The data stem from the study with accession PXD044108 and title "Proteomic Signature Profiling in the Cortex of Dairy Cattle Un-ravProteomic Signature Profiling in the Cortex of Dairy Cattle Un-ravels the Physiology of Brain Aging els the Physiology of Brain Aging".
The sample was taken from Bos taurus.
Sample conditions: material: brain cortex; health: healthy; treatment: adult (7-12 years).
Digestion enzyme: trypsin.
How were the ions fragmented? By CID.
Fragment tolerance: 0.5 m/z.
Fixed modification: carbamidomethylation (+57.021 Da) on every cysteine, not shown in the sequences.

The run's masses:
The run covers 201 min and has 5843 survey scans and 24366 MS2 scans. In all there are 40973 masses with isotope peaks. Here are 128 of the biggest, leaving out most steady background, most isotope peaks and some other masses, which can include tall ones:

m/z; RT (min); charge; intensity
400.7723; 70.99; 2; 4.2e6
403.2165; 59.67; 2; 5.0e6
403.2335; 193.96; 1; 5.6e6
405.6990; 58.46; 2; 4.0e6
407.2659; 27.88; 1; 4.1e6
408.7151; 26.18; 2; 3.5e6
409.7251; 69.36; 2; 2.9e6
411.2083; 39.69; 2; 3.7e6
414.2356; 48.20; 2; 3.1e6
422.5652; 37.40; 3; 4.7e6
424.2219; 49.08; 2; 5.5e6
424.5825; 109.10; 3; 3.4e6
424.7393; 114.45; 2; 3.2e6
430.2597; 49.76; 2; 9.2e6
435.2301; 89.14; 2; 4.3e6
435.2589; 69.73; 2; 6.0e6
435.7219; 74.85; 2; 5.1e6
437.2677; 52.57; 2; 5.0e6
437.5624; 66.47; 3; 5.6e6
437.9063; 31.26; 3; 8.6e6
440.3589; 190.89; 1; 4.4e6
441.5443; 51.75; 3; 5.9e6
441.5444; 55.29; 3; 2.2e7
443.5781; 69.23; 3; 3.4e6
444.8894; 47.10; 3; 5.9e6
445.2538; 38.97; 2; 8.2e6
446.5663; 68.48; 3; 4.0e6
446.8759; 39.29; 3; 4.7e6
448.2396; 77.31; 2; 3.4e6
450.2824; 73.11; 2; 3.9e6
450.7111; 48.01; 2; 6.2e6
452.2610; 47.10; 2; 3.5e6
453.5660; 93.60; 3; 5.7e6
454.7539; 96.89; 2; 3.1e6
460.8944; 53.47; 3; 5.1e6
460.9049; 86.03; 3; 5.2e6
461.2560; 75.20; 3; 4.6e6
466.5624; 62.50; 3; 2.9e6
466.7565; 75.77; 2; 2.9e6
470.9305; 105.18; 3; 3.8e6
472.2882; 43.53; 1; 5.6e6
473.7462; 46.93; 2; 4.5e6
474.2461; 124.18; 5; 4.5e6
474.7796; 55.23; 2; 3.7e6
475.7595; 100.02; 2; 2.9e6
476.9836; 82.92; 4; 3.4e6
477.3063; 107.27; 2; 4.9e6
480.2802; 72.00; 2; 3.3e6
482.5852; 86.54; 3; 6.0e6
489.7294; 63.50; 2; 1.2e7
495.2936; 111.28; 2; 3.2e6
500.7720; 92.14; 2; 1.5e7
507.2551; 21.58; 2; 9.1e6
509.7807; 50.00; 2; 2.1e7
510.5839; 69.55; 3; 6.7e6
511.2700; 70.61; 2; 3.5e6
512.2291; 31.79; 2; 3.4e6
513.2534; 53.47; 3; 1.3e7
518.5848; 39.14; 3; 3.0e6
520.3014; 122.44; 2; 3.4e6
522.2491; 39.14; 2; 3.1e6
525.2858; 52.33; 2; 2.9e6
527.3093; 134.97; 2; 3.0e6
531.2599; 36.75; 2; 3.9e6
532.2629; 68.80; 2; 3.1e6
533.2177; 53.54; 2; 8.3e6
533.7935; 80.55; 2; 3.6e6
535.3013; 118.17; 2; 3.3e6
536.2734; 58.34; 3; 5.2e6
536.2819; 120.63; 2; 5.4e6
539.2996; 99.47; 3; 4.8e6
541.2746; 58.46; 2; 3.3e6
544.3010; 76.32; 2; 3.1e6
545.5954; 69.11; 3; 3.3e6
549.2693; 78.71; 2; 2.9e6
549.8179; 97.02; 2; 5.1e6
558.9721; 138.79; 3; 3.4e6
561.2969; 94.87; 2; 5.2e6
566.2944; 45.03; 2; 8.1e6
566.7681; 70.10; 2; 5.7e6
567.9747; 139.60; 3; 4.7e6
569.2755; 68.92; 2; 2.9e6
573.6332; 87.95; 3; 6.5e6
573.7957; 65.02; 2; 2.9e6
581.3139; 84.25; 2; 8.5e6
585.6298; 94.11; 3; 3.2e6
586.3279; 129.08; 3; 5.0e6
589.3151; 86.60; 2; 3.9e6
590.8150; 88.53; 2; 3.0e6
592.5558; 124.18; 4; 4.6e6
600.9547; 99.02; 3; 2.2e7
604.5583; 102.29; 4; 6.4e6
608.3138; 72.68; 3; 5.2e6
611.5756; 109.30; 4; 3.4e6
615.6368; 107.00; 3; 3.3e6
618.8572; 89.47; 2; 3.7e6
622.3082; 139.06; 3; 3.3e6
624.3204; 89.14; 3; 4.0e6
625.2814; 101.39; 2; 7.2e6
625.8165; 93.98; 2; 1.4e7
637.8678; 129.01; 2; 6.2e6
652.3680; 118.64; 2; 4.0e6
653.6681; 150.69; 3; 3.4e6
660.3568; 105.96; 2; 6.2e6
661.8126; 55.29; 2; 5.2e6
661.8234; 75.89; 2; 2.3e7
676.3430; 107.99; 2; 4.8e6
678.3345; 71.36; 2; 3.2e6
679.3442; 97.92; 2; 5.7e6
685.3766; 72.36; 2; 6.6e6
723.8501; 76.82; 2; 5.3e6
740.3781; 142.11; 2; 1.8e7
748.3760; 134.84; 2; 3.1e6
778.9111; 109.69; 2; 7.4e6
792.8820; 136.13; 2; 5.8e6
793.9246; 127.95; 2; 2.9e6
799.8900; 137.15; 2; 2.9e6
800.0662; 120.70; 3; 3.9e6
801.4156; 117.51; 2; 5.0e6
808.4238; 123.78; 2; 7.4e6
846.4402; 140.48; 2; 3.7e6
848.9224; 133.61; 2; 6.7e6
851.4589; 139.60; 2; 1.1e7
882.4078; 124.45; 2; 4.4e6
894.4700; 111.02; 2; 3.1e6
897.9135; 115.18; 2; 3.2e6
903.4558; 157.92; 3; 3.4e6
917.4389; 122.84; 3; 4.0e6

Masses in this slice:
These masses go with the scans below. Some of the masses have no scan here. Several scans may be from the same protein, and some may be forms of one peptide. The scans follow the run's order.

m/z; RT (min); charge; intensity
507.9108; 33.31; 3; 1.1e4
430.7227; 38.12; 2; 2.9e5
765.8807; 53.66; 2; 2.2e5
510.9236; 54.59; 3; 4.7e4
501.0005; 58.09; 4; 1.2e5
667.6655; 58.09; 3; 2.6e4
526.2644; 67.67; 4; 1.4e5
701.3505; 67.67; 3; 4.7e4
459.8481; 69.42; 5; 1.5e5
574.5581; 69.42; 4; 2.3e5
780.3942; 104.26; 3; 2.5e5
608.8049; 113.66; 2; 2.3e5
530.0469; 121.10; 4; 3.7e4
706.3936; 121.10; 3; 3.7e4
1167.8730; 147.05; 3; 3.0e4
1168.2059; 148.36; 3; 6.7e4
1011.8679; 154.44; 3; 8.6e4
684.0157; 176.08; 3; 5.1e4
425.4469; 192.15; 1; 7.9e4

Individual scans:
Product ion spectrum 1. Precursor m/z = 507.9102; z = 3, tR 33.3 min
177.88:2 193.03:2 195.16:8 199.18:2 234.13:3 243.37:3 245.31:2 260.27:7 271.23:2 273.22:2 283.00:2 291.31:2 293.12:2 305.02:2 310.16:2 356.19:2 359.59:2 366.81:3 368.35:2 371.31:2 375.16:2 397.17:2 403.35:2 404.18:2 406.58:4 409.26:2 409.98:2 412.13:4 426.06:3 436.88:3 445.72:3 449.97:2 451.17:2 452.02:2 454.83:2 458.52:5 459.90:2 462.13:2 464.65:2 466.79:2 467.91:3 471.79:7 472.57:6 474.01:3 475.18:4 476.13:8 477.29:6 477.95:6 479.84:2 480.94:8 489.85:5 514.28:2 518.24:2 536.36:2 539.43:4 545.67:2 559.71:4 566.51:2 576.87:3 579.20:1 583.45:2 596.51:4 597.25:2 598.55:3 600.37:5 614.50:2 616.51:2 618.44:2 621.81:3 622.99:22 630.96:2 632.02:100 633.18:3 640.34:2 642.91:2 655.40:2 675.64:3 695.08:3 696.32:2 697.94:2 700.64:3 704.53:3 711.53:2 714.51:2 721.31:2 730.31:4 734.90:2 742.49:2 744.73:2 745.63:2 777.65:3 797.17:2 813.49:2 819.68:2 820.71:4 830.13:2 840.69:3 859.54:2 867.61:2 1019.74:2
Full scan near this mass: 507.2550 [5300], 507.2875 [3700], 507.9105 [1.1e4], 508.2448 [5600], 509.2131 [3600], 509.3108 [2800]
Assignments: nothing assigned
Plausible peptides: unknown

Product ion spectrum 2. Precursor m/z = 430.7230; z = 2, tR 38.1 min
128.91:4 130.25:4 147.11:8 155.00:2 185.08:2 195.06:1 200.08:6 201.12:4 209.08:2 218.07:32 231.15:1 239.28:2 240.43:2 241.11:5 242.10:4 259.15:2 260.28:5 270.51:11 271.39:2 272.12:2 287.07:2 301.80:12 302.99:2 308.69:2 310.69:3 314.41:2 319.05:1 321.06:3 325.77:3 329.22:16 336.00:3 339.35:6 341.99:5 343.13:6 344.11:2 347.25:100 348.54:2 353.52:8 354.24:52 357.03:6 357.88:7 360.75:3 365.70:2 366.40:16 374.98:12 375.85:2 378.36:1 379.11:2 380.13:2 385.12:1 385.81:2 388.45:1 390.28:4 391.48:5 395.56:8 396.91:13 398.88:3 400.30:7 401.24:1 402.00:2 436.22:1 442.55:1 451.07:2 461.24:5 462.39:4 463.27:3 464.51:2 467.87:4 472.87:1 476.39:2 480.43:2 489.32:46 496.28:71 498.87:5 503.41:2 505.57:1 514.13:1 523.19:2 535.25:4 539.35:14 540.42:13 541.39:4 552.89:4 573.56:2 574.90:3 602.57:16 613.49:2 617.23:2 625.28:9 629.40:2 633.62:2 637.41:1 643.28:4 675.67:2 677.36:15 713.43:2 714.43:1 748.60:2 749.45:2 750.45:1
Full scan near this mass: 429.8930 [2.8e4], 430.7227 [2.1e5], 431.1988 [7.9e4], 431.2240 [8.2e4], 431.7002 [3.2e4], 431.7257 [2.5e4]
Assignments: y1 (147.11), y2 (218.07), b2-H2O (241.11), y6++ (301.80), y3-H2O (329.22), y3 (347.25), b3-H2O (354.24), y7++ (366.40), y4-H2O (400.30), y5 (489.32), b5-H2O (496.28), y6 (602.57), b6-H2O (625.28), b6 (643.28), y7-H2O (713.43)
Plausible peptides:
* EELAAEAK	almost certain
From: Neurofilament medium polypeptide (NEFM, O77788)

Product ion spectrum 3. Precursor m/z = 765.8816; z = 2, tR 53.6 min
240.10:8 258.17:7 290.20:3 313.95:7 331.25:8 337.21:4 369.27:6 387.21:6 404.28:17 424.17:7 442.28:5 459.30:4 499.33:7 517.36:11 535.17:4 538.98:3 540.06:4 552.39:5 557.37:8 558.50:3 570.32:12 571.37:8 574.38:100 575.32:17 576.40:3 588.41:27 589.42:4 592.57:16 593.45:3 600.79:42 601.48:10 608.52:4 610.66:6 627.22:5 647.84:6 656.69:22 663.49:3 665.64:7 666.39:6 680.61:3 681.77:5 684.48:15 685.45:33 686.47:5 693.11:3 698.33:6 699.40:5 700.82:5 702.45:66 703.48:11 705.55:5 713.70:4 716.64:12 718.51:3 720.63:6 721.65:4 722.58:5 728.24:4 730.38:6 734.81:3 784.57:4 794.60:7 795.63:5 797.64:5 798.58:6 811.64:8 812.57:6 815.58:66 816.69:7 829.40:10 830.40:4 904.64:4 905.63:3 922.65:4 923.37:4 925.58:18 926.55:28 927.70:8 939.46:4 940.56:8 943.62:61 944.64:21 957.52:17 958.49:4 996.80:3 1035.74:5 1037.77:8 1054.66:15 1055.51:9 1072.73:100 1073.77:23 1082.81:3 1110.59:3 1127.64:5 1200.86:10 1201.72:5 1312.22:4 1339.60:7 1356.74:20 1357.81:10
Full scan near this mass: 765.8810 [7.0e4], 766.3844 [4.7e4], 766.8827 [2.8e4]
Assignments: y2 (290.20), b3 (331.25), y3-NH3 (387.21), y3 (404.28), b4-NH3 (442.28), b4 (459.30), y4-H2O (499.33), y4 (517.36), y5-NH3 (557.37), y5-NH3 isotope (558.50), b5-H2O (570.32), y5 (574.38), y5 isotope (575.32), b5 (588.41), b5 isotope (589.42), y10++ (600.79), y6-H2O (684.48), y6-NH3 (685.45), y6-NH3 isotope (686.47), b6-H2O (698.33), y6 (702.45), y6 isotope (703.48), y7-NH3 (798.58), y7 (815.58), y7 isotope (816.69), b7 (829.40), b7 isotope (830.40), y8-H2O (925.58), y8-NH3 (926.55), y8-NH3 isotope (927.70), b8-H2O (939.46), b8-NH3 (940.56), y8 (943.62), y8 isotope (944.64), b8 (957.52), b8 isotope (958.49), y9-H2O (1054.66), y9-H2O isotope (1055.51), y9 (1072.73), y9 isotope (1073.77), b10-NH3 (1110.59), b10 (1127.64), y10 (1200.86), y10 isotope (1201.72), b12 (1356.74), b12 isotope (1357.81)
Plausible peptides:
* SNEKEQIQGLNDR	about even
* SNEKEQLQGLNDR	about even
From: Neurofilament medium polypeptide (NEFM, O77788)

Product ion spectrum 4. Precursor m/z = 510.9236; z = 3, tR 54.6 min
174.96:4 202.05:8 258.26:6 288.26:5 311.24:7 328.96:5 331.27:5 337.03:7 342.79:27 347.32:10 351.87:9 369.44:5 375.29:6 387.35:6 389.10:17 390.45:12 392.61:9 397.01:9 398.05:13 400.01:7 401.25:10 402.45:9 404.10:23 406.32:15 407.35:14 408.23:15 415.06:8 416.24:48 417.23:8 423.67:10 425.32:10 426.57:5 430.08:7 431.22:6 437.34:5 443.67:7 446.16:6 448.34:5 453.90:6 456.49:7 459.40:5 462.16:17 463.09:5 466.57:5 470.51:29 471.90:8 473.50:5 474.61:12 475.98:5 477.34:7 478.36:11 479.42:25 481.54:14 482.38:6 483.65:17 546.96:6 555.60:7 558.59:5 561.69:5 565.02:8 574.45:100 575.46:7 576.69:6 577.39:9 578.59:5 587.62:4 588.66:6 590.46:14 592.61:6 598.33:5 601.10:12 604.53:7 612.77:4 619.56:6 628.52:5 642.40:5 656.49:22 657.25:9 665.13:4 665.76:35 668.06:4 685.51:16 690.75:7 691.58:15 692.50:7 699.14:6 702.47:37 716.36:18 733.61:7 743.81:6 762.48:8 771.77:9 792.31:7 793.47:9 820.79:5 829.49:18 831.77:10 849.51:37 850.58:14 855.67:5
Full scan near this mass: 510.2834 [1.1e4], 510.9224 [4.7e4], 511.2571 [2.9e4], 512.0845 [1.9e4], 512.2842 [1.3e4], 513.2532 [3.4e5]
Assignments: b2 (202.05), b3 (331.27), y6++ (351.87), b7-H2O++ (406.32), y7++ (408.23), b8++ (479.42), y5 (574.45), y5 isotope (575.46), y10++ (601.10), y11++ (665.76), y6 (702.47), b6 (716.36), b7 (829.49)
Plausible peptides:
* SNEKEQIQGLNDR	about even
* SNEKEQLQGLNDR	about even
From: Neurofilament medium polypeptide (NEFM, O77788)

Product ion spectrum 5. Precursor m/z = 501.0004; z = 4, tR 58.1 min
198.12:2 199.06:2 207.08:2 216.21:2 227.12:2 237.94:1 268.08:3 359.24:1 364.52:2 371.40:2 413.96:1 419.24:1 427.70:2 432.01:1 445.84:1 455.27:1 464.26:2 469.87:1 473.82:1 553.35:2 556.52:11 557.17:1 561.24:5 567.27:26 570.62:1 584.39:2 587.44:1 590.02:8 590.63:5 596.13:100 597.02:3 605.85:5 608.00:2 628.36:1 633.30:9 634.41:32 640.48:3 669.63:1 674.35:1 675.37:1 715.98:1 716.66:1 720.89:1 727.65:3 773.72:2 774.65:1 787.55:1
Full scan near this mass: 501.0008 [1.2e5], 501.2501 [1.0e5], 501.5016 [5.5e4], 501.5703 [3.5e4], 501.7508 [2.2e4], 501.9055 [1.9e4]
Assignments: b2 (216.21), y10++ (556.52), y15+++ (567.27), y16-H2O+++ (590.02), y16+++ (596.13), y5 (640.48), y6 (727.65)
Plausible peptides:
* SQSWSR[Methyl]GSPSTVSSSYKR	more likely than not
From: Neurofilament medium polypeptide (NEFM, O77788), if the peptide is right

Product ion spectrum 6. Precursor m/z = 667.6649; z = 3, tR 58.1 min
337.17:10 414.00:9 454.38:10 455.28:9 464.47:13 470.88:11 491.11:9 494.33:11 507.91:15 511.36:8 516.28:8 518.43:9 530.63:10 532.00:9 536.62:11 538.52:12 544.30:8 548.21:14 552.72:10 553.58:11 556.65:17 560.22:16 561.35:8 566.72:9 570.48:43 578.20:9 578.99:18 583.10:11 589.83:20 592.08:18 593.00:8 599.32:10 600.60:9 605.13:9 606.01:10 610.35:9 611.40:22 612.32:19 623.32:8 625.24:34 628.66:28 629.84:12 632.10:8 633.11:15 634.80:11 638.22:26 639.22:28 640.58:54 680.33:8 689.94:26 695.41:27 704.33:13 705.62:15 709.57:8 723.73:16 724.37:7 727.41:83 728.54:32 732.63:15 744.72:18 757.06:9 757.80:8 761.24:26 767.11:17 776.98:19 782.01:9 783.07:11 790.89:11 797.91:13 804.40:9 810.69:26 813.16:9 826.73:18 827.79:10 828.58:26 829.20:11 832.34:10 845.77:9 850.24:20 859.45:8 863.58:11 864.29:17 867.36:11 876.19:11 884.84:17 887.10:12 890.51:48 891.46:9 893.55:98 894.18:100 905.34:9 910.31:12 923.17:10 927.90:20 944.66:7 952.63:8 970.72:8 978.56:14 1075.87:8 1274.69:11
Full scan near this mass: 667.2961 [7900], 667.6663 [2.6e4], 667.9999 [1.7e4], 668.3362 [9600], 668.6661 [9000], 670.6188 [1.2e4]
Assignments: y9++ (507.91), y4 (553.58), y10++ (556.65), y5-NH3 (623.32), y12++ (628.66), b12++ (638.22), y5 (640.58), y6-H2O (709.57), y6 (727.41), y6 isotope (728.54), y14++ (757.06), y7 (826.73), y7 isotope (827.79), b16++ or y15++ (850.24), b8 (890.51), b8 isotope (891.46), y16++ (893.55), b12 (1274.69)
Plausible peptides:
* SQSWSR[Methyl]GSPSTVSSSYKR	highly likely
From: Neurofilament medium polypeptide (NEFM, O77788)

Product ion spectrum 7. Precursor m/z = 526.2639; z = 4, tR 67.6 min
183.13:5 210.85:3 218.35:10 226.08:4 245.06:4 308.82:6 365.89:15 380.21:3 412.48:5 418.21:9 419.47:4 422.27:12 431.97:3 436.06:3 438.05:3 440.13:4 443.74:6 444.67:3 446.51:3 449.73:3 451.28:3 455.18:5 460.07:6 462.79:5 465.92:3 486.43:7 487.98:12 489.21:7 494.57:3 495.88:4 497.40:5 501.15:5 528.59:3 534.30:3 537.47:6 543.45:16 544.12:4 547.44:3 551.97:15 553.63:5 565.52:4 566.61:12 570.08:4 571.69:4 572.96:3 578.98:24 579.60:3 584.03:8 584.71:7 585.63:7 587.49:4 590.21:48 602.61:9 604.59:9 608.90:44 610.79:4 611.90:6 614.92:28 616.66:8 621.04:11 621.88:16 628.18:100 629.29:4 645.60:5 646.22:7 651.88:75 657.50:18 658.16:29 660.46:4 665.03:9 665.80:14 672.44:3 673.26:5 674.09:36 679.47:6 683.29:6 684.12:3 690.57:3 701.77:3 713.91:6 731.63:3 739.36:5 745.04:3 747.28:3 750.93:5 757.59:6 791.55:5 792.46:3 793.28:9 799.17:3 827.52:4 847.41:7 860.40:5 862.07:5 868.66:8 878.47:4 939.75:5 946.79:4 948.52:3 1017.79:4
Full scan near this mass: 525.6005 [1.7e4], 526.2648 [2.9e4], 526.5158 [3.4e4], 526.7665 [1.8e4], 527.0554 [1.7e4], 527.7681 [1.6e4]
Assignments: y2 (218.35), y4 (418.21), y10++ (543.45), y11++ (578.98), y6 (602.61), y17+++ (614.92), b11++ (621.88), y12++ (628.18), y18+++ (658.16), y7 (731.63), y15++ (793.28), b7 (847.41)
Plausible peptides:
* MEEKAEEVAPKEELAAEAK	almost certain
From: Neurofilament medium polypeptide (NEFM, O77788)

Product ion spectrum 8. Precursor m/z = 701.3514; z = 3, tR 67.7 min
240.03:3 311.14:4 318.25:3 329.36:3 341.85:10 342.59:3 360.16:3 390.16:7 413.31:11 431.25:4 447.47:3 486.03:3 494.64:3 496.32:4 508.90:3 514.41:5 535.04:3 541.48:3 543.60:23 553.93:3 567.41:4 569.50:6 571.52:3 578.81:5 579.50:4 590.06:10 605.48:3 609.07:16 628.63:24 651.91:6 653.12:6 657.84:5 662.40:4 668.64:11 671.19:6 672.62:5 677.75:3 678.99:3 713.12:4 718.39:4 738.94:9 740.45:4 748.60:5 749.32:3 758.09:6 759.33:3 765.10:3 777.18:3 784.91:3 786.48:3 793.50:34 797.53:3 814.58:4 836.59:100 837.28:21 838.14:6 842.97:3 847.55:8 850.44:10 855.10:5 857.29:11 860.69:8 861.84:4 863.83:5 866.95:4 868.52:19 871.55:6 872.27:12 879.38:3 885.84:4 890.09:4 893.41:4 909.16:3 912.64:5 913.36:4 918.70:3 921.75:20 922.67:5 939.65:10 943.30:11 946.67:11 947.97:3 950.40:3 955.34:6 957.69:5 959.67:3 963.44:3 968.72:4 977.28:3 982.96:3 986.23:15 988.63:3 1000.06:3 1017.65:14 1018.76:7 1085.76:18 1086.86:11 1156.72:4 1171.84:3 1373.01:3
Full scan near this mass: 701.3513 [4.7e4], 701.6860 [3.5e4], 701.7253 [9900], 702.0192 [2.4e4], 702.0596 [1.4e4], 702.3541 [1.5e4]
Same neutral mass as scan 7, at another charge and at about the same time. Recurring here: scan 7's b7, y10++ and y12++.
Assignments: y3-H2O (329.36), y10++ (543.60), y12++ (628.63), b6 (718.39), b7 (847.55), y16++ (857.29), y8 (860.69), y8 isotope (861.84), y17++ (921.75), b17++ (943.30), b8 (946.67), y18++ (986.23), y9 (988.63), b9 (1017.65), b9 isotope (1018.76), y10 (1085.76), y10 isotope (1086.86), y11 (1156.72)
Plausible peptides:
* MEEKAEEVAPKEELAAEAK	almost certain
From: Neurofilament medium polypeptide (NEFM, O77788)

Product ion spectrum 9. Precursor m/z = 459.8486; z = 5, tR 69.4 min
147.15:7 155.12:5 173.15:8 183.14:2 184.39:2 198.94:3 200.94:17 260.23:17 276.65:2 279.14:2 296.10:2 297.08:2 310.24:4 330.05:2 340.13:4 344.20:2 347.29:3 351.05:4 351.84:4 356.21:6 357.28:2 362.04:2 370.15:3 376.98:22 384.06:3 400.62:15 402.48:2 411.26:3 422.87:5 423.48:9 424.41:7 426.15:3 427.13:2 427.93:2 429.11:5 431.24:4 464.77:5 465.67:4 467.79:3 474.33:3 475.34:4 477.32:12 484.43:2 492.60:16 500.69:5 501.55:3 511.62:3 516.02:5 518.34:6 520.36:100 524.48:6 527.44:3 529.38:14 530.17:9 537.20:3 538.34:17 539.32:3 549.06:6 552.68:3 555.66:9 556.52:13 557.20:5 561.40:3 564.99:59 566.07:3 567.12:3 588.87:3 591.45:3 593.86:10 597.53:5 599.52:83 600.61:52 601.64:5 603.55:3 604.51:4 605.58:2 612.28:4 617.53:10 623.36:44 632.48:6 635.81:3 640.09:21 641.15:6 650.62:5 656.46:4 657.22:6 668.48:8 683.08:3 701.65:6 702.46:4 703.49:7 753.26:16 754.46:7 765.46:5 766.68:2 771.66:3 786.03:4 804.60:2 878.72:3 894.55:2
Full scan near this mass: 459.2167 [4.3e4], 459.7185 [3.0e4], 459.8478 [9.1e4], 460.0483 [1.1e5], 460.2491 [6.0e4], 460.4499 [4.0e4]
Assignments: y1 (147.15), a2 (173.15), b2 (200.94), b3 (330.05), y10+++ (376.98), y11+++ (400.62), b9++ (492.60), y9++ (529.38), y10++ (564.99), y16+++ (599.52), y17+++ (623.36)
Plausible peptides:
* AEEVAPKEELAAEAKVEKPEK	almost certain
From: Neurofilament medium polypeptide (NEFM, O77788)

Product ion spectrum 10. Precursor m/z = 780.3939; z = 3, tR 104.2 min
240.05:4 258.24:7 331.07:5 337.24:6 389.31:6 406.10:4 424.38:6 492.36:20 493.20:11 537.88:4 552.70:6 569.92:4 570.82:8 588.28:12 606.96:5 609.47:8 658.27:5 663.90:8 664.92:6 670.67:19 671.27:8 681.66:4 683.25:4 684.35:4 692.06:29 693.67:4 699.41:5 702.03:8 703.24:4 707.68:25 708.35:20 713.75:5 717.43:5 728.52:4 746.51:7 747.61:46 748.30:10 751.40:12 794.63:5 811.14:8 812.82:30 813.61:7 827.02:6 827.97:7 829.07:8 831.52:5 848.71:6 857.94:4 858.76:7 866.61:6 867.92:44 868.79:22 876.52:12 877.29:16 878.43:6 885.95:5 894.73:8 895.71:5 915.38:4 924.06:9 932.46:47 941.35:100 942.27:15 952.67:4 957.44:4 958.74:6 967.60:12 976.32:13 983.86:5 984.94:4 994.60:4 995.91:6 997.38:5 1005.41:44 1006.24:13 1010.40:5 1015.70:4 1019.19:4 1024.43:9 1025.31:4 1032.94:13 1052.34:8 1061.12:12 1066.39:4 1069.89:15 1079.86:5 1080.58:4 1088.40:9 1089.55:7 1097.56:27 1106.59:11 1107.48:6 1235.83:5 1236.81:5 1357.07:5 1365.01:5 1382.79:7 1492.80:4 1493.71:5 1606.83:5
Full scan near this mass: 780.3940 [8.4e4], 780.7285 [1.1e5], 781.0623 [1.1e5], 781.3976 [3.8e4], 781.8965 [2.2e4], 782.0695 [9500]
Assignments: y2-H2O (258.24), b3 (331.07), y3 (389.31), y8++ (492.36), b5 (588.28), y10++ (606.96), y5 (609.47), y12++ (692.06), b13-H2O++ or b13-NH3++ (748.30), y19+++ (751.40), y14++ (812.82), y15-H2O++ or y15-NH3++ (867.92), y15++ (876.52), b16++ (894.73), y16-H2O++ or y16-NH3++ (932.46), y16++ (941.35), b8 (957.44), b17++ (976.32), y17++ (1005.41), b18++ (1032.94), y18++ (1069.89), y9-H2O (1080.58), b19-H2O++ or b19-NH3++ (1088.40), y12 (1382.79)
Plausible peptides:
* SNEKEQIQGLNDRFAGYIEK	about even
* SNEKEQLQGLNDRFAGYIEK	about even
From: Neurofilament medium polypeptide (NEFM, O77788)

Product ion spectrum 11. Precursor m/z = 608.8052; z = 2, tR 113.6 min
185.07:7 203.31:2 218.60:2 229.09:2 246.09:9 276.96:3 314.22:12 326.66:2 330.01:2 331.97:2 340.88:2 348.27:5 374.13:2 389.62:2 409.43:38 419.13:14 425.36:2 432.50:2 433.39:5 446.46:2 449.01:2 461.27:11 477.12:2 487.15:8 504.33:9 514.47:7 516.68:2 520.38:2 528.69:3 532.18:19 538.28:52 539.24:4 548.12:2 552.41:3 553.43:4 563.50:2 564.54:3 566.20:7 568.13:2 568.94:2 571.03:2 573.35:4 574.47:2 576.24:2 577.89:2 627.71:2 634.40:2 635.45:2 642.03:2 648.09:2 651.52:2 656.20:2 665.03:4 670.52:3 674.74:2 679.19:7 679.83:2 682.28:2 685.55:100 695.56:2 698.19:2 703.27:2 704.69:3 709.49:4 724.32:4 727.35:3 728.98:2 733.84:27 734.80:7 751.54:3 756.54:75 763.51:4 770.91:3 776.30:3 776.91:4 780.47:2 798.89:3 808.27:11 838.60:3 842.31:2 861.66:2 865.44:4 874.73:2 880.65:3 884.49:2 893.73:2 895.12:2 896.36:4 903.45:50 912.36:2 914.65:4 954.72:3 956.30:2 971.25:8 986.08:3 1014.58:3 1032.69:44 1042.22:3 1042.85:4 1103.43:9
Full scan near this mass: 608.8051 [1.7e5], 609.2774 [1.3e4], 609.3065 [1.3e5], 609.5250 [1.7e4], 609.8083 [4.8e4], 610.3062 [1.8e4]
Assignments: b2 (185.07), y2 (246.09), b3 (314.22), y3 (409.43), a4 (433.39), b4 (461.27), a5 (504.33), b5 (532.18), y4 (538.28), y4 isotope (539.24), y5 (685.55), y6 (756.54), b7 (808.27), y7 (903.45), b8 (971.25), y8 (1032.69), y9 (1103.43)
Plausible peptides:
* IAEFAFEYAR	almost certain
From: Isocitrate dehydrogenase [NAD] subunit alpha, mitochondrial (IDH3A, P41563)

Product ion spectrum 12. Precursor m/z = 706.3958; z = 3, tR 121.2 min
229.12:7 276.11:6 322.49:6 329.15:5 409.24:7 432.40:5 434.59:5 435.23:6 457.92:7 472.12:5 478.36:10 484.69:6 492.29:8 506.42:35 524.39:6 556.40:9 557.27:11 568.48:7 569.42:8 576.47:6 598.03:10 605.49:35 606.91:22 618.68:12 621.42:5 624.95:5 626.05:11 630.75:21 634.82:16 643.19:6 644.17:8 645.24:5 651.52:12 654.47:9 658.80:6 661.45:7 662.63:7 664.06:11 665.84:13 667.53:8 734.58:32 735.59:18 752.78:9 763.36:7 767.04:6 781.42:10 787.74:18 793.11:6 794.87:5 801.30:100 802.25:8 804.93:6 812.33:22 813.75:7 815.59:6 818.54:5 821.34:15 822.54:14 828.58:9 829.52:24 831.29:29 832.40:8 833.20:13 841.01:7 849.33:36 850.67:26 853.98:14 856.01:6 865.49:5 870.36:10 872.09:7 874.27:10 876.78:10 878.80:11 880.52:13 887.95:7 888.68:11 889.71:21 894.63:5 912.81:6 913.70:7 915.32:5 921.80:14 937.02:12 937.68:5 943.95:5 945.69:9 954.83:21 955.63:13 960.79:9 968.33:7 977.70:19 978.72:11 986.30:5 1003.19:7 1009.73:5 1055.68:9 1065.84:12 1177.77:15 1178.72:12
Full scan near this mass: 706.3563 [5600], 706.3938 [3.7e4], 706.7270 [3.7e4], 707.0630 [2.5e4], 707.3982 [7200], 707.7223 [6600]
Assignments: b2 (229.12), y3 (435.23), y4 (506.42), b5-NH3 (568.48), y5 (605.49), b11-H2O++ (626.05), y16+++ (630.75), b11++ (634.82), y6 (734.58), y6 isotope (735.59), y13++ (767.04), y14++ (831.29), b15-H2O++ (833.20), y7 (849.33), y15++ (888.68), y8 (977.70), y8 isotope (978.72), y10 (1177.77), y10 isotope (1178.72)
Plausible peptides:
* VELDKKVQSLQDEVAFLR	almost certain
From: Neurofilament medium polypeptide (NEFM, O77788)

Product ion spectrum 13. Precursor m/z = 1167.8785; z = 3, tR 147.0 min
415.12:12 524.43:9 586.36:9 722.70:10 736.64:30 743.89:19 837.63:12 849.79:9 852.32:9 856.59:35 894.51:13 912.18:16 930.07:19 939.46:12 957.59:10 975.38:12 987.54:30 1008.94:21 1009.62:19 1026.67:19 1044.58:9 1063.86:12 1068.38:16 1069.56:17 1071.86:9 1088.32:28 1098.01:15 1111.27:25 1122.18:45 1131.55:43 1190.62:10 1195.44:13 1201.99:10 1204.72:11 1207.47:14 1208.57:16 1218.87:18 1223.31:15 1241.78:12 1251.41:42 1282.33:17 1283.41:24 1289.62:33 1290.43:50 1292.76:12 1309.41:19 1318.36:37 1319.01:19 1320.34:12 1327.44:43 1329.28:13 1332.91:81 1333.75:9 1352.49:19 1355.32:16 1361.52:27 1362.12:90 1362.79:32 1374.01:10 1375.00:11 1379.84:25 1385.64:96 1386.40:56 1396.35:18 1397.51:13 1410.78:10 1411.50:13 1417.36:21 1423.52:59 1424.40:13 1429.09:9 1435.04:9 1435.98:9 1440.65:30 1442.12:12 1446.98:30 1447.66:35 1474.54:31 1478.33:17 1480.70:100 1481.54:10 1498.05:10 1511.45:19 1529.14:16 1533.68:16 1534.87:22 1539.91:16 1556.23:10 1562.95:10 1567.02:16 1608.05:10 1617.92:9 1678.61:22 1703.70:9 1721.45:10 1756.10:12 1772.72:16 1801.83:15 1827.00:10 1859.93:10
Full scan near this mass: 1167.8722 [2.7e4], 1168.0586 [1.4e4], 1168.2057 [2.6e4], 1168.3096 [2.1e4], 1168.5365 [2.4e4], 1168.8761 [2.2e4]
Assignments: y18++ (856.59), y10 (894.51), y19++ (930.07), b18++ (939.46), y20++ (987.54), y11 (1009.62), y23-H2O++ or y12 (1122.18), b23++ (1190.62), y24++ (1195.44), y27++ (1318.36), b26++ (1332.91), b27++ (1362.12), y28++ (1375.00), b28-H2O++ (1396.35), y32++ (1562.95), b34++ (1678.61)
Plausible peptides:
* LTYSSAMLSSAESSLDFSQSSSLLDGGSGPGGDYK	highly likely
From: Neurofilament medium polypeptide (NEFM, O77788)

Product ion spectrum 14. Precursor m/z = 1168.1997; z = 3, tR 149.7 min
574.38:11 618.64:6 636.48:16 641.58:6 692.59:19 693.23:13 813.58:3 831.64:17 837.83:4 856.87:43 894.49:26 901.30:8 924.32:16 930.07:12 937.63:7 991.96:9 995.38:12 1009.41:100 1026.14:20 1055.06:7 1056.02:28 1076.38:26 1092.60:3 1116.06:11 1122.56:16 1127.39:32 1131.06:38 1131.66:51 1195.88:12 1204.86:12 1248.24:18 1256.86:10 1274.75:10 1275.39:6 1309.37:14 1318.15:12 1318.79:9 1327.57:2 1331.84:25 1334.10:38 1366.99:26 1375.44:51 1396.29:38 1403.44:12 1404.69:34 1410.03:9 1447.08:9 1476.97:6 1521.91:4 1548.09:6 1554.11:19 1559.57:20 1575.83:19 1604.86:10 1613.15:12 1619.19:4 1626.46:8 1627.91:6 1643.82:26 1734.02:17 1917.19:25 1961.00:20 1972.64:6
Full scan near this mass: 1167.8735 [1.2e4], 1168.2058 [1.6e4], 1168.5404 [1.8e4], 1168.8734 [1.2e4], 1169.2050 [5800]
Assignments: y13++ (618.64), y6 (636.48), y7 (693.23), y18++ (856.87), y10 (894.49), y19++ (930.07), y11 (1009.41), y12 (1122.56), y23++ (1131.06), y24++ (1195.88), y26++ (1274.75), y27-H2O++ (1309.37), y27++ (1318.15), b28-H2O++ (1396.29), b16 (1643.82)
Plausible peptides:
* LTYSSAMLSSAESSLDFSQSSSLLDGGSGPGGDYK with an M+1 precursor	about even
* LTYSSAMLSSAESSLDFSQ[Deamidated]SSSLLDGGSGPGGDYK	less likely
From: Neurofilament medium polypeptide (NEFM, O77788)

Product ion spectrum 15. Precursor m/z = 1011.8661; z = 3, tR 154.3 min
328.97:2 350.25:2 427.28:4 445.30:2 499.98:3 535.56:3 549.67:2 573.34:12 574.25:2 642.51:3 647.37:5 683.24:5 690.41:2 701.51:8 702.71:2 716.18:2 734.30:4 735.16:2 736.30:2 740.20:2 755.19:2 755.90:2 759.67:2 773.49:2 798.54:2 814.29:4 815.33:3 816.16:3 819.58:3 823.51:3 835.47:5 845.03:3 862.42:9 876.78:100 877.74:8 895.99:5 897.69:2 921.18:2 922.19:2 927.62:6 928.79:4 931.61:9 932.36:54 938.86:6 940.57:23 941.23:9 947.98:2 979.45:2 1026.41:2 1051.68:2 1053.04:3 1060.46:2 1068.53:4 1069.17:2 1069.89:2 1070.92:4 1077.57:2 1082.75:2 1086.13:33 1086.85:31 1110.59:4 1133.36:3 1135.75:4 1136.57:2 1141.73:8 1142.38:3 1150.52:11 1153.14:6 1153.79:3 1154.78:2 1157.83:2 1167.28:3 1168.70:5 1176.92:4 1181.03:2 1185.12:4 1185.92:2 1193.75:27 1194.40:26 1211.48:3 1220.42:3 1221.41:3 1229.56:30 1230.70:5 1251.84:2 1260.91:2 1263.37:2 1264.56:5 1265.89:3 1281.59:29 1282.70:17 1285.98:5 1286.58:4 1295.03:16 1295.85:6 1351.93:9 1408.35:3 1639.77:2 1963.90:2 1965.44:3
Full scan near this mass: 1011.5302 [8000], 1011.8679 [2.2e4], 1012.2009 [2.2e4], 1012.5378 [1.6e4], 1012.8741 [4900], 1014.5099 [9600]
Assignments: b4-H2O (427.28), b4 (445.30), y9++ (499.98), y5 (573.34), y5 isotope (574.25), y12++ (642.51), b6 (647.37), y6 (701.51), y6 isotope (702.71), b7 (734.30), b8 (862.42), y16++ (876.78), y8 (927.62), y8 isotope (928.79), y17-H2O++ or y17-NH3++ (932.36), y17++ (941.23), y10-H2O (1051.68), y19++ (1086.13), b20++ (1110.59), y20++ (1150.52), b21++ (1167.28), y11 (1168.70), y21-H2O++ (1185.12), y21++ (1194.40), y22++ (1229.56), b11-NH3 (1264.56), b11 (1281.59), b11 isotope (1282.70), y23++ (1295.03), y24++ (1351.93), y25++ (1408.35)
Plausible peptides:
* AFLLMASQYQQPQEN[Deamidated]DVAALLKPISEK	less likely
* AFLLMASQ[Deamidated]YQQPQENDVAALLKPISEK	less likely
* AFLLMASQYQ[Deamidated]QPQENDVAALLKPISEK	less likely
* AFLLMASQYQQPQ[Deamidated]ENDVAALLKPISEK	less likely
From: Adenylyl cyclase-associated protein (CAP2, A0A3Q1MG38), if the peptide is right

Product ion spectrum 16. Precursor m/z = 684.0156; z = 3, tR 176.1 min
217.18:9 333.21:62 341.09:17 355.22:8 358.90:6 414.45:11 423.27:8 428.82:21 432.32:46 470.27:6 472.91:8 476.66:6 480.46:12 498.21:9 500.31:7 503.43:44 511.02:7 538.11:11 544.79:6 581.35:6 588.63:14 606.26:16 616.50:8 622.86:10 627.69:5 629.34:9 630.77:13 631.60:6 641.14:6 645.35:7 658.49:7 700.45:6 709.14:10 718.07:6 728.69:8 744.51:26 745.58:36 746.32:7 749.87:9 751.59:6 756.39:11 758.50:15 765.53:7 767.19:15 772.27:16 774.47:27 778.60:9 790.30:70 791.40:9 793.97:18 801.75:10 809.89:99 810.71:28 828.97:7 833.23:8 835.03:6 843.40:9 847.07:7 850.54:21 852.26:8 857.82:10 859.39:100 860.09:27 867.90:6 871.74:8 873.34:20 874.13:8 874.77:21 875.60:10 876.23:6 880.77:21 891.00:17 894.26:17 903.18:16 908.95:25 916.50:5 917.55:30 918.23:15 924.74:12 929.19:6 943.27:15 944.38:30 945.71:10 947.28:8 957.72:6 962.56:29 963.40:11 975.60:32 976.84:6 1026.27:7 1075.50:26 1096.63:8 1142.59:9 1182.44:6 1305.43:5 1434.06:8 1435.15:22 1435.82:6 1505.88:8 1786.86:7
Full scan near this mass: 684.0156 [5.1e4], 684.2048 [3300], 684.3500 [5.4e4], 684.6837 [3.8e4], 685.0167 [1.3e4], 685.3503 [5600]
Assignments: b2 (217.18), y3 (333.21), y4 (432.32), b9-H2O++ (472.91), y5 (503.43), b10++ (538.11), y10++ (544.79), b5 (606.26), y6 (616.50), y12++ (630.77), b13-H2O++ (709.14), b13++ (718.07), y7 (745.58), b14-H2O++ (765.53), b7-H2O (772.27), b14++ (774.47), y15-H2O++ (778.60), b7 (790.30), b7 isotope (791.40), b15++ (809.89), b16-H2O++ (850.54), y16++ (852.26), b16++ (859.39), b8-H2O (873.34), y8 (874.77), y8 isotope (875.60), b17-H2O++ (894.26), b17++ (903.18), y17++ (917.55), b9 (962.56), b9 isotope (963.40), y9 (975.60), b10 (1075.50), b17-H2O (1786.86)
Plausible peptides:
* SEMEEALTAITEELAVSVK	almost certain
From: Neurofilament medium polypeptide (NEFM, O77788)

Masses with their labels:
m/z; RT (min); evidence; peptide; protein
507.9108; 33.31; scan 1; not assigned; -
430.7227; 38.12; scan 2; EELAAEAK; NEFM
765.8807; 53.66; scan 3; SNEKEQIQGLNDR (I or L uncertain); NEFM
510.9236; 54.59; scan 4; SNEKEQIQGLNDR (I or L uncertain); NEFM
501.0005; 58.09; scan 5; SQSWSR[Methyl]GSPSTVSSSYKR (uncertain); NEFM, if the peptide is right
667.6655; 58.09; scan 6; SQSWSR[Methyl]GSPSTVSSSYKR; NEFM
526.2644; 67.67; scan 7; MEEKAEEVAPKEELAAEAK; NEFM
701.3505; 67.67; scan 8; MEEKAEEVAPKEELAAEAK; NEFM
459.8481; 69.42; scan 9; AEEVAPKEELAAEAKVEKPEK; NEFM
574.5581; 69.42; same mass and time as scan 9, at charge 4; AEEVAPKEELAAEAKVEKPEK; NEFM
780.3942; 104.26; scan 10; SNEKEQIQGLNDRFAGYIEK (I or L uncertain); NEFM
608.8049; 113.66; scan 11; IAEFAFEYAR; IDH3A
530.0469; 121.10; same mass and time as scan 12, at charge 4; VELDKKVQSLQDEVAFLR; NEFM
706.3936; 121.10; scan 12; VELDKKVQSLQDEVAFLR; NEFM
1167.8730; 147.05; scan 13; LTYSSAMLSSAESSLDFSQSSSLLDGGSGPGGDYK; NEFM
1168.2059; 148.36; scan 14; LTYSSAMLSSAESSLDFSQSSSLLDGGSGPGGDYK with an M+1 precursor (uncertain); NEFM
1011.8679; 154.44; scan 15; AFLLMASQYQQPQEN[Deamidated]DVAALLKPISEK (only a guess); CAP2, if the peptide is right
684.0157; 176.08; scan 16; SEMEEALTAITEELAVSVK; NEFM
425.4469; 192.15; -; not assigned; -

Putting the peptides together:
- Scans 2, 3, 4, 6, 7, 8, 9, 10, 12, 13, 14 and 16: 9 peptides of Neurofilament medium polypeptide (NEFM, O77788). These scans cover residues 37-54, 61-95, 99-118, 218-235, 468-486 and 593-617 of its 926 residues. Scan 5 may belong here too.